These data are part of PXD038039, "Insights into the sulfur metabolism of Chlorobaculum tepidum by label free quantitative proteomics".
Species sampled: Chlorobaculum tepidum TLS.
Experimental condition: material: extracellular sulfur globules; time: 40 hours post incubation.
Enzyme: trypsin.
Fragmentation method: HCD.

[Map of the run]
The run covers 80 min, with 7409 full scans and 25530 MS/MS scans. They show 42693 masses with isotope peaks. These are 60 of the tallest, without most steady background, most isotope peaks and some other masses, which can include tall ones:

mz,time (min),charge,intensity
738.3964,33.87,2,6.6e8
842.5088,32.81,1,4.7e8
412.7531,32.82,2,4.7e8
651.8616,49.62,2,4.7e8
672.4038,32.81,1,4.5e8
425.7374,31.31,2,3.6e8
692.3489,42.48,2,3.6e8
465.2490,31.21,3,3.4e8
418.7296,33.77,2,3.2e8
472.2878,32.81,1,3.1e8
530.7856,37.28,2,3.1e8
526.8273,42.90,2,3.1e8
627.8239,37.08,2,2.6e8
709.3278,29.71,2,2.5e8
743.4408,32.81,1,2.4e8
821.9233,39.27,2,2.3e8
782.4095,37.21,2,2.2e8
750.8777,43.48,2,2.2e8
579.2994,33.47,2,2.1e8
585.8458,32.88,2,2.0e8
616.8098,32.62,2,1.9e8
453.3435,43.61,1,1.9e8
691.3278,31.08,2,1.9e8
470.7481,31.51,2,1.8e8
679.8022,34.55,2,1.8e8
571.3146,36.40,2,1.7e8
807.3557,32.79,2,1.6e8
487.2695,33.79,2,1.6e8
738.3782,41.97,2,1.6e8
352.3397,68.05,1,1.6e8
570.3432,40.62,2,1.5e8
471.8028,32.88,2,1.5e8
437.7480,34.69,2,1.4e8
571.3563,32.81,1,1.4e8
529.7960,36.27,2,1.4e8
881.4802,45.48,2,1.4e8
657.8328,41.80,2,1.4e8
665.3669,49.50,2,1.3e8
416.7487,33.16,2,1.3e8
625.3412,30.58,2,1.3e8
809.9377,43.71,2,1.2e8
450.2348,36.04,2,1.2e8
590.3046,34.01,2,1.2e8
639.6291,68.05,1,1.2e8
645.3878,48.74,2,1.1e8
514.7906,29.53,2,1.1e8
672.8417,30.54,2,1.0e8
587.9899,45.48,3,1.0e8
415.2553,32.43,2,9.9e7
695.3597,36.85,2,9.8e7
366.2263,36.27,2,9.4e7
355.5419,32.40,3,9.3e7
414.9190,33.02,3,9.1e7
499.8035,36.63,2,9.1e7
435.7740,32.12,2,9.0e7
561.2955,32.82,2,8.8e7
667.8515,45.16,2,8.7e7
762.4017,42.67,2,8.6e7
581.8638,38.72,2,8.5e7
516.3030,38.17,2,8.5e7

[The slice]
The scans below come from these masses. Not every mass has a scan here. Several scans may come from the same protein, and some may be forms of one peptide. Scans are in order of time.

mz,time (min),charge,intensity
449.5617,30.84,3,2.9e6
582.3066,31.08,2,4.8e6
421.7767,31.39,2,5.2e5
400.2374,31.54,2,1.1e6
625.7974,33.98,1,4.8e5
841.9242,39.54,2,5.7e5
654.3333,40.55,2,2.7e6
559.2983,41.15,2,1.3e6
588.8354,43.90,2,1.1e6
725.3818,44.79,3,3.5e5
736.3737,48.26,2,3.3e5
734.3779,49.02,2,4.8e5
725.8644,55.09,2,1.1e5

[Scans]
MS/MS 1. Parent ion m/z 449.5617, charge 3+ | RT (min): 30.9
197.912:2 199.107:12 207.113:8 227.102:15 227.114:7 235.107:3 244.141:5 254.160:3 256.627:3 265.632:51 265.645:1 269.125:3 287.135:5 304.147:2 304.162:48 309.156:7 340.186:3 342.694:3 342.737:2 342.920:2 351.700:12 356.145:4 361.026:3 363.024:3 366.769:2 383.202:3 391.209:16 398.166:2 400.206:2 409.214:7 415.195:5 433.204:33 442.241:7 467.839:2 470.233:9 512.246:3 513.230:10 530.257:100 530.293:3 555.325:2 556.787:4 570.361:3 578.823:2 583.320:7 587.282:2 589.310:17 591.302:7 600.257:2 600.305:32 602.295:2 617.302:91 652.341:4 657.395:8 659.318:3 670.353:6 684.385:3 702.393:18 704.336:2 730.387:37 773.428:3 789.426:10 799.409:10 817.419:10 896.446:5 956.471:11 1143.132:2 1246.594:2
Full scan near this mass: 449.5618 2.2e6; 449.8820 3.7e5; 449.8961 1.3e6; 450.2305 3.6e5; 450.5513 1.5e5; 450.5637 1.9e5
Candidate: FSRPELSPEER
Confidence in the match: 99%
Peaks accounted for: 199.107 -> int. PE-CO | 207.113 -> a(2) | 227.102 -> int. PE | 235.107 -> b(2) | 244.141 -> int. SR | 254.160 -> int. RP | 256.627 -> y(4)-H2O++ | 265.632 -> y(4)++ | 287.135 -> y(2)-NH3 | 304.162 -> y(2) | 309.156 -> b(5)++ | 340.186 -> int. PEL | 356.145 -> int. PEE | 383.202 -> int. RPE | 391.209 -> b(3) | 400.206 -> b(7)-H2O++ | 409.214 -> b(7)++ | 415.195 -> y(3)-H2O | 433.204 -> y(3) | 470.233 -> int. SRPE | 512.246 -> y(4)-H2O | 513.230 -> y(4)-NH3 | 530.257 -> y(4) | 556.787 -> y(9)++ | 589.310 -> a(5) | 591.302 -> y(10)-H2O++ | 600.257 -> y(5)-NH3 | 600.305 -> y(10)++ | 617.302 -> b(5) | 702.393 -> a(6) | 730.387 -> b(6) | 789.426 -> a(7) | 799.409 -> b(7)-H2O | 817.419 -> b(7) | 956.471 -> y(8)

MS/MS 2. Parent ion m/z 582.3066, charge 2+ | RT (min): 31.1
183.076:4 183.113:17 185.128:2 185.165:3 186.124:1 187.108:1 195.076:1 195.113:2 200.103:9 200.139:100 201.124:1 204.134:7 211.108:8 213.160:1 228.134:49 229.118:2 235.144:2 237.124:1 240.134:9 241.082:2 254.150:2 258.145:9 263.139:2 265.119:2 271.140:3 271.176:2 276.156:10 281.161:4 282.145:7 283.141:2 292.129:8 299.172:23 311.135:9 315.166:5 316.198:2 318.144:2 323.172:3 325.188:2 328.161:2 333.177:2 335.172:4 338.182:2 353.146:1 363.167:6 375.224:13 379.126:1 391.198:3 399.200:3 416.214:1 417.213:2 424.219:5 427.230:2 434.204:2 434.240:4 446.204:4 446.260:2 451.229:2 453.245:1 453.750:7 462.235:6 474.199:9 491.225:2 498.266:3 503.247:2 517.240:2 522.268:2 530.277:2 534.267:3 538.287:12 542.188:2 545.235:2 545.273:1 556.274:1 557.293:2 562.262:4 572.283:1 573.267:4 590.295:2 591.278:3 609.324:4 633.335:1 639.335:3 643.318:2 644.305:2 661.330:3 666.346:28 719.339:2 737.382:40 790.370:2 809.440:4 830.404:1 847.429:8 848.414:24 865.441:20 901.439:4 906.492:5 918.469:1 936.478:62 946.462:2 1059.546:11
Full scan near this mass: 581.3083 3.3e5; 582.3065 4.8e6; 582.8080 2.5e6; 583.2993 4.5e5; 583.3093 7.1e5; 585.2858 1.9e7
Candidate: NLAQAGAYVEK
Confidence in the match: 99%
Peaks accounted for: 185.128 -> int. LA | 200.103 -> int. AQ | 200.139 -> a(2) | 201.124 -> int. VE-CO | 211.108 -> b(2)-NH3 | 228.134 -> b(2) | 229.118 -> int. VE | 235.144 -> int. YV-CO | 258.145 -> y(2)-H2O | 263.139 -> int. YV | 271.140 -> int. AQA | 271.176 -> a(3) | 276.156 -> y(2) | 281.161 -> b(3)-H2O | 282.145 -> b(3)-NH3 | 292.129 -> int. GAY | 299.172 -> b(3) | 328.161 -> int. AQAG | 363.167 -> int. AGAY | 375.224 -> y(3) | 391.198 -> int. GAYV | 424.219 -> y(8)-H2O++ | 427.230 -> b(4) | 498.266 -> b(5) | 538.287 -> y(4) | 609.324 -> y(5) | 666.346 -> y(6) | 737.382 -> y(7) | 847.429 -> y(8)-H2O | 848.414 -> y(8)-NH3 | 865.441 -> y(8) | 918.469 -> y(9)-H2O | 936.478 -> y(9)

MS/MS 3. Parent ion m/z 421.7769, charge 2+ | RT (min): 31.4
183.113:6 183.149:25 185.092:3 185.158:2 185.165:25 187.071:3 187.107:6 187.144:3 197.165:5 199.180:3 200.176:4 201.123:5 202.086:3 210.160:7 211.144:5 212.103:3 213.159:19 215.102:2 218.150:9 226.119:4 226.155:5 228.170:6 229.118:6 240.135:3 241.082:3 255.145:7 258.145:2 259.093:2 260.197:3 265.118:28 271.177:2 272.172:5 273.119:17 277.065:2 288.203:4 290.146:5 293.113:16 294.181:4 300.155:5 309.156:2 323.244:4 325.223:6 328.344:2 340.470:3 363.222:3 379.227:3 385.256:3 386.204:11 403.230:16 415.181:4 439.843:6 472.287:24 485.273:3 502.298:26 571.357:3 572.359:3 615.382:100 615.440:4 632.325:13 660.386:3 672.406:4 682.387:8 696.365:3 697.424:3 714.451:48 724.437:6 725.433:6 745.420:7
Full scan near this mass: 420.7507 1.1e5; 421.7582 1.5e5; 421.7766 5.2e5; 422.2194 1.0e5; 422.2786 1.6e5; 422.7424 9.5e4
Candidate: KVLVIDR
Confidence in the match: 99%
Peaks accounted for: 185.165 -> int. VL-CO | 200.176 -> a(2) | 201.123 -> int. ID-CO | 210.160 -> b(2)-H2O | 211.144 -> b(2)-NH3 | 213.159 -> int. VL | 228.170 -> b(2) | 229.118 -> int. ID | 273.119 -> y(2)-NH3 | 290.146 -> y(2) | 323.244 -> b(3)-H2O | 386.204 -> y(3)-NH3 | 403.230 -> y(3) | 485.273 -> y(4)-NH3 | 502.298 -> y(4) | 615.382 -> y(5) | 697.424 -> y(6)-NH3 | 714.451 -> y(6)

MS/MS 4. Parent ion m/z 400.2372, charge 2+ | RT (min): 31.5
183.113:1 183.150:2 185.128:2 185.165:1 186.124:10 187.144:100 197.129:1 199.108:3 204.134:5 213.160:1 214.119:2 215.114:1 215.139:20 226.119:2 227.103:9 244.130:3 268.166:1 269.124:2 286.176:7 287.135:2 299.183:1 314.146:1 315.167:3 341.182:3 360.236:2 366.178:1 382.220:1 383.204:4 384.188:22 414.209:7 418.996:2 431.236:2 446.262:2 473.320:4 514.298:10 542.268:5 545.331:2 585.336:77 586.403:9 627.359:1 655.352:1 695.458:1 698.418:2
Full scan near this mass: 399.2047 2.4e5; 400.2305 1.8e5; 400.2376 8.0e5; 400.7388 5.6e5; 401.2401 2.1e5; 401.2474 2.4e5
Candidate: TIAIPER
Confidence in the match: 90%
Peaks accounted for: 185.128 -> int. IA | 187.144 -> a(2) | 197.129 -> b(2)-H2O | 199.108 -> int. PE-CO | 215.139 -> b(2) | 227.103 -> int. PE | 268.166 -> b(3)-H2O | 286.176 -> b(3) | 287.135 -> y(2)-NH3 | 383.204 -> y(3)-H2O | 384.188 -> y(3)-NH3 | 514.298 -> y(4) | 585.336 -> y(5) | 698.418 -> y(6)

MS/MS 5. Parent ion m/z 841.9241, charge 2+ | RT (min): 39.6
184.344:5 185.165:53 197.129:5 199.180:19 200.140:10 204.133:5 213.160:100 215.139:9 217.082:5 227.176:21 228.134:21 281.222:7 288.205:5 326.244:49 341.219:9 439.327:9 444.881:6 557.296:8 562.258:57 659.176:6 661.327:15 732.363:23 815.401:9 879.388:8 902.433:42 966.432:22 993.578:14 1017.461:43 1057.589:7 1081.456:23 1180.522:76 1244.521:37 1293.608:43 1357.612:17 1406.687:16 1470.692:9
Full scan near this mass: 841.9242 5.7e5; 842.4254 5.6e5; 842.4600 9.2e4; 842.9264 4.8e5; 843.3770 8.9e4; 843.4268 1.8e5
Candidate: VIILYDSM[Oxidation]AVGGSADR
Confidence in the match: 99%
Peaks accounted for: 185.165 -> a(2) | 199.180 -> int. II-CO | 213.160 -> b(2) | 227.176 -> int. II | 228.134 -> int. AVG | 326.244 -> b(3) | 439.327 -> b(4) | 562.258 -> y(6) | 661.327 -> y(7) | 732.363 -> y(8) | 815.401 -> y(9)-CH4SO | 902.433 -> y(10)-CH4SO | 966.432 -> y(10) | 1017.461 -> y(11)-CH4SO | 1057.589 -> b(10)-CH4SO | 1081.456 -> y(11) | 1180.522 -> y(12)-CH4SO | 1244.521 -> y(12) | 1293.608 -> y(13)-CH4SO | 1357.612 -> y(13) | 1406.687 -> y(14)-CH4SO | 1470.692 -> y(14)

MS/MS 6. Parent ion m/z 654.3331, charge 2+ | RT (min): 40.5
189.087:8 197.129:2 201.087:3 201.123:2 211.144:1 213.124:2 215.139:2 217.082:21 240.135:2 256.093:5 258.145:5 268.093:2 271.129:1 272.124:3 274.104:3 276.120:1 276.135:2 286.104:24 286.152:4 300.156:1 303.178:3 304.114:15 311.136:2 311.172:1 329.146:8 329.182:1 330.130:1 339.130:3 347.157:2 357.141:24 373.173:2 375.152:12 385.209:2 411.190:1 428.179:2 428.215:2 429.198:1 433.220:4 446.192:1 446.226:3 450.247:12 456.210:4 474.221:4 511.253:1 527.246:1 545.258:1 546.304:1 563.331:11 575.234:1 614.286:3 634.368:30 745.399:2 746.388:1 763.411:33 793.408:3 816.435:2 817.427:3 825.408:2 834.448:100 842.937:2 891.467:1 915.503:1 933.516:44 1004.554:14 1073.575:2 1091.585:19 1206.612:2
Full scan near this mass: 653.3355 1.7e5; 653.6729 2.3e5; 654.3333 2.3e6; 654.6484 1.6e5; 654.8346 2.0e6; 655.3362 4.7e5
Candidate: TDSAVAEALFQR
Confidence in the match: 99%
Peaks accounted for: 189.087 -> a(2) | 201.087 -> int. AE | 217.082 -> b(2) | 240.135 -> int. SAV-H2O | 256.093 -> int. DSA-H2O | 258.145 -> int. SAV | 272.124 -> int. AEA | 274.104 -> int. DSA | 276.120 -> a(3) | 276.135 -> int. FQ | 286.104 -> b(3)-H2O | 286.152 -> y(2)-NH3 | 300.156 -> int. VAE | 303.178 -> y(2) | 304.114 -> b(3) | 329.182 -> int. SAVA | 347.157 -> a(4) | 357.141 -> b(4)-H2O | 373.173 -> int. DSAV | 375.152 -> b(4) | 385.209 -> int. AEAL | 433.220 -> y(3)-NH3 | 446.226 -> a(5) | 450.247 -> y(3) | 456.210 -> b(5)-H2O | 474.221 -> b(5) | 527.246 -> b(6)-H2O | 545.258 -> b(6) | 563.331 -> y(4) | 634.368 -> y(5) | 745.399 -> y(6)-H2O | 746.388 -> y(6)-NH3 | 763.411 -> y(6) | 816.435 -> y(7)-H2O | 817.427 -> y(7)-NH3 | 834.448 -> y(7) | 915.503 -> y(8)-H2O | 933.516 -> y(8) | 1004.554 -> y(9) | 1073.575 -> y(10)-H2O | 1091.585 -> y(10) | 1206.612 -> y(11)

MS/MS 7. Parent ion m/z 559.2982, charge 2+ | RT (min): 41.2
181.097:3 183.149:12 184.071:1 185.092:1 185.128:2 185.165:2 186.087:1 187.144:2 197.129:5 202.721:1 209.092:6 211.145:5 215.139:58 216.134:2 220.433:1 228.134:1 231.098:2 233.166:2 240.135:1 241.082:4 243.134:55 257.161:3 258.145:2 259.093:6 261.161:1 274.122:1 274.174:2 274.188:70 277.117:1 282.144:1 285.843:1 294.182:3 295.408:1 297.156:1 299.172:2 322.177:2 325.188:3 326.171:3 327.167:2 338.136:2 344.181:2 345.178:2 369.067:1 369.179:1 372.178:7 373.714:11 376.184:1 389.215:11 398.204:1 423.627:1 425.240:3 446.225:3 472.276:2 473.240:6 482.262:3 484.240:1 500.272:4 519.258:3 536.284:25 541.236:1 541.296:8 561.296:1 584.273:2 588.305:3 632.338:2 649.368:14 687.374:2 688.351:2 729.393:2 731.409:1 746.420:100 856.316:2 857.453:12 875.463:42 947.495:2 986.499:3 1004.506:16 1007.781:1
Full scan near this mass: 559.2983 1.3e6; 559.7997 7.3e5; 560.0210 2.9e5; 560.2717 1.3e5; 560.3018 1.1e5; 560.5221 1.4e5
Candidate: LEEPIFDVR
Confidence in the match: 99%
Peaks accounted for: 183.149 -> int. PI-CO | 211.145 -> int. PI | 215.139 -> a(2) | 231.098 -> int. EE-CO | 233.166 -> int. IF-CO | 241.082 -> int. EE-H2O | 243.134 -> b(2) | 257.161 -> y(2)-NH3 | 259.093 -> int. EE | 261.161 -> int. IF | 274.188 -> y(2) | 325.188 -> y(5)++ | 344.181 -> a(3) | 372.178 -> b(3) | 373.714 -> y(6)++ | 376.184 -> int. IFD | 389.215 -> y(3) | 473.240 -> int. PIFD | 519.258 -> y(4)-NH3 | 536.284 -> y(4) | 632.338 -> y(5)-NH3 | 649.368 -> y(5) | 746.420 -> y(6) | 857.453 -> y(7)-H2O | 875.463 -> y(7) | 986.499 -> y(8)-H2O | 1004.506 -> y(8)

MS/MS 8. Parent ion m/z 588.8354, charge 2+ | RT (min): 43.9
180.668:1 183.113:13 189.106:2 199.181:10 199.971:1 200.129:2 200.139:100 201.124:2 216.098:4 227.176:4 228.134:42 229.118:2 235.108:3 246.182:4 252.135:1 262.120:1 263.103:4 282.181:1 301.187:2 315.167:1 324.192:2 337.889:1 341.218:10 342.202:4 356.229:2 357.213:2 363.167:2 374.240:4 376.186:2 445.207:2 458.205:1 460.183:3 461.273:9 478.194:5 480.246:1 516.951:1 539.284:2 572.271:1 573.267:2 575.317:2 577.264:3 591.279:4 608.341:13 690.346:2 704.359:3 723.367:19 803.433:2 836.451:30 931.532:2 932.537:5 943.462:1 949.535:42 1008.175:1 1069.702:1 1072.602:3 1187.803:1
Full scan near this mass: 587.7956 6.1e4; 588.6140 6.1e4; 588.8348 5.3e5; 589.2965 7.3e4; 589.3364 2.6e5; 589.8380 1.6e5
Candidate: NIIIDFSQVK
Confidence in the match: 99%
Peaks accounted for: 199.181 -> int. II-CO | 200.139 -> a(2) | 201.124 -> int. ID-CO | 216.098 -> int. SQ | 227.176 -> int. II | 228.134 -> b(2) | 229.118 -> int. ID | 235.108 -> int. FS | 246.182 -> y(2) | 263.103 -> int. DF | 315.167 -> int. SQV | 324.192 -> b(3)-NH3 | 341.218 -> b(3) | 342.202 -> int. IID | 356.229 -> y(3)-H2O | 357.213 -> y(3)-NH3 | 363.167 -> int. FSQ | 374.240 -> y(3) | 376.186 -> int. IDF | 461.273 -> y(4) | 478.194 -> int. DFSQ | 608.341 -> y(5) | 723.367 -> y(6) | 803.433 -> b(7) | 836.451 -> y(7) | 931.532 -> y(8)-H2O | 949.535 -> y(8)

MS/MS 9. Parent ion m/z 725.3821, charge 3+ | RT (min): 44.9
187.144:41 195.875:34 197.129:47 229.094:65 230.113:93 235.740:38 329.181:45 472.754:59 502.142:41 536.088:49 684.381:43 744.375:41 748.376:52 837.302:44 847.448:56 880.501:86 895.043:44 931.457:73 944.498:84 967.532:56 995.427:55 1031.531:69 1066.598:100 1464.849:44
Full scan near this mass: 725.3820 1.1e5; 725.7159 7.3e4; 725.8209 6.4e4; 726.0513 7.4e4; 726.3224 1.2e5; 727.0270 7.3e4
Candidate: TQVLVDAM[Oxidation]GIVSPVAM[Oxidation]QLNR
Confidence in the match: 90%
Peaks accounted for: 230.113 -> b(2) | 329.181 -> b(3) | 472.754 -> y(8)++ | 684.381 -> y(6)-CH4SO | 748.376 -> y(6) | 847.448 -> y(7) | 880.501 -> y(8)-CH4SO | 931.457 -> b(9) | 944.498 -> y(8) | 967.532 -> y(9)-CH4SO | 1031.531 -> y(9) | 1066.598 -> y(10)-CH4SO

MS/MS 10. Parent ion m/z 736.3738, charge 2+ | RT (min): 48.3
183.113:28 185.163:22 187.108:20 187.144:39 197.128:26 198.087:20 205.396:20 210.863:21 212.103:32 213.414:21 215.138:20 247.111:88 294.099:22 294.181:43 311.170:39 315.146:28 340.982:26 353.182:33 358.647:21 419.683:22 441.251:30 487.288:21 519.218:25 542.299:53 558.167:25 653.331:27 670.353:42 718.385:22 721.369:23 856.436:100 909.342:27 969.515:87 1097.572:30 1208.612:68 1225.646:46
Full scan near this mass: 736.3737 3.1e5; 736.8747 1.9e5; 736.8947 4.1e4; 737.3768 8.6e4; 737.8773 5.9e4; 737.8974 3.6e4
Candidate: VM[Oxidation]QQLWQTFFK
Confidence in the match: 99%
Peaks accounted for: 183.113 -> b(2)-CH4SO | 247.111 -> b(2) | 294.181 -> y(2) | 311.170 -> b(3)-CH4SO | 315.146 -> int. WQ | 441.251 -> y(3) | 542.299 -> y(4) | 653.331 -> y(5)-NH3 | 670.353 -> y(5) | 856.436 -> y(6) | 969.515 -> y(7) | 1097.572 -> y(8) | 1208.612 -> y(9)-NH3 | 1225.646 -> y(9)

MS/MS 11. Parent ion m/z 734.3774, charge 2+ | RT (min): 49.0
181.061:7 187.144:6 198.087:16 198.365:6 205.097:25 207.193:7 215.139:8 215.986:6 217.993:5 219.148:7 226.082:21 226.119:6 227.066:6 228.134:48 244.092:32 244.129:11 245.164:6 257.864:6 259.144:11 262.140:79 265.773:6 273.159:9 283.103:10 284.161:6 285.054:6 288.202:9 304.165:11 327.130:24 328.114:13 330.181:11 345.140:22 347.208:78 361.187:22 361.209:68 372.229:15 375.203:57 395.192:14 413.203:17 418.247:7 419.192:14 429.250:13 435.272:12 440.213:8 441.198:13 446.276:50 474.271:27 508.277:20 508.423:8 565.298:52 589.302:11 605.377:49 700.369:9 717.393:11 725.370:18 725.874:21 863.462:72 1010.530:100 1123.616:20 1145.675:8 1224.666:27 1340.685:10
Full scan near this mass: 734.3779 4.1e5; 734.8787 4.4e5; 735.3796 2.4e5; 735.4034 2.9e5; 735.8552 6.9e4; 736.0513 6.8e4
Candidate: QDTLFEEGLFLR
Confidence in the match: 99%
Peaks accounted for: 226.082 -> b(2)-H2O | 227.066 -> b(2)-NH3 | 244.092 -> b(2) | 288.202 -> y(2) | 327.130 -> b(3)-H2O | 328.114 -> b(3)-NH3 | 345.140 -> b(3) | 418.247 -> y(3)-NH3 | 435.272 -> y(3) | 440.213 -> b(4)-H2O | 441.198 -> b(4)-NH3 | 605.377 -> y(5) | 717.393 -> y(6)-NH3 | 725.370 -> precursor-H2O++ | 725.874 -> precursor-H2O++ iso1 | 863.462 -> y(7) | 1010.530 -> y(8) | 1123.616 -> y(9) | 1224.666 -> y(10)

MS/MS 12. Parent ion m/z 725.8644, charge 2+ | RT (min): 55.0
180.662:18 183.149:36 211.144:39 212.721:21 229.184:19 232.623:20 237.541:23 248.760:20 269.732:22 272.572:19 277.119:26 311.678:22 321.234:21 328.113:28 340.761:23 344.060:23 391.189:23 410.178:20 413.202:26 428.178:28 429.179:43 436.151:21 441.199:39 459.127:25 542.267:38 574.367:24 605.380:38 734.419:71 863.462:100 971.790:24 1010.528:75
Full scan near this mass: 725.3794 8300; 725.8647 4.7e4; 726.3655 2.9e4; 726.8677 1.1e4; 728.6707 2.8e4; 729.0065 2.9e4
Relative to scan 11, the neutral mass is about 17.03 Da lighter. Shared peaks include that scan's y(5), y(7) and y(8). Shifted by that mass: that scan's b(3) to 328.113.
Candidate: [Gln->pyro-Glu]-QDTLFEEGLFLR
Confidence in the match: 90%
Peaks accounted for: 328.113 -> b(3) | 413.202 -> a(4) | 441.199 -> b(4) | 605.380 -> y(5) | 734.419 -> y(6) | 863.462 -> y(7) | 1010.528 -> y(8)

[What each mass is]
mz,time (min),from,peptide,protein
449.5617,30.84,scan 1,FSRPELSPEER,DUF4130 domain-containing protein (Q8KFY8)
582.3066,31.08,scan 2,NLAQAGAYVEK,Uncharacterized protein (Q8KCE0)
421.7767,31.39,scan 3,KVLVIDR,Lycopene cyclase (Q8KF75)
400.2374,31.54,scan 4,TIAIPER,DUF4130 domain-containing protein (Q8KFY8)
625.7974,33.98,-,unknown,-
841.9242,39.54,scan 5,VIILYDSM[Oxidation]AVGGSADR,Uncharacterized protein (Q8KCE0)
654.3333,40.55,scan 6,TDSAVAEALFQR,DUF4130 domain-containing protein (Q8KFY8)
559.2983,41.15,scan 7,LEEPIFDVR,"Anti-anti-sigma factor, putative (Q8KDS3)"
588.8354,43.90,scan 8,NIIIDFSQVK,"Anti-anti-sigma factor, putative (Q8KDS3)"
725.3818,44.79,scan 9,TQVLVDAM[Oxidation]GIVSPVAM[Oxidation]QLNR,Lycopene cyclase (Q8KF75)
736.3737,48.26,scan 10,VM[Oxidation]QQLWQTFFK,DUF4130 domain-containing protein (Q8KFY8)
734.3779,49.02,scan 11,QDTLFEEGLFLR,DUF4130 domain-containing protein (Q8KFY8)
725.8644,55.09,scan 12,[Gln->pyro-Glu]-QDTLFEEGLFLR,DUF4130 domain-containing protein (Q8KFY8)

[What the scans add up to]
- Scans 1, 4, 6, 10, 11 and 12: 5 peptides of DUF4130 domain-containing protein (CT0182, Q8KFY8). These scans cover residues 36-59 and 193-221 of its 245 residues.
- Scans 2 and 5: 2 peptides of Uncharacterized protein (CT1482, Q8KCE0). These scans cover residues 11-26 and 34-44 of its 157 residues.
- Scans 3 and 9: 2 peptides of Lycopene cyclase (CT0456, Q8KF75). These scans cover residues 87-93 and 212-231 of its 512 residues.
- Scans 7 and 8: 2 peptides of Anti-anti-sigma factor, putative (CT0972, Q8KDS3). These scans cover residues 16-24 and 44-53 of its 206 residues.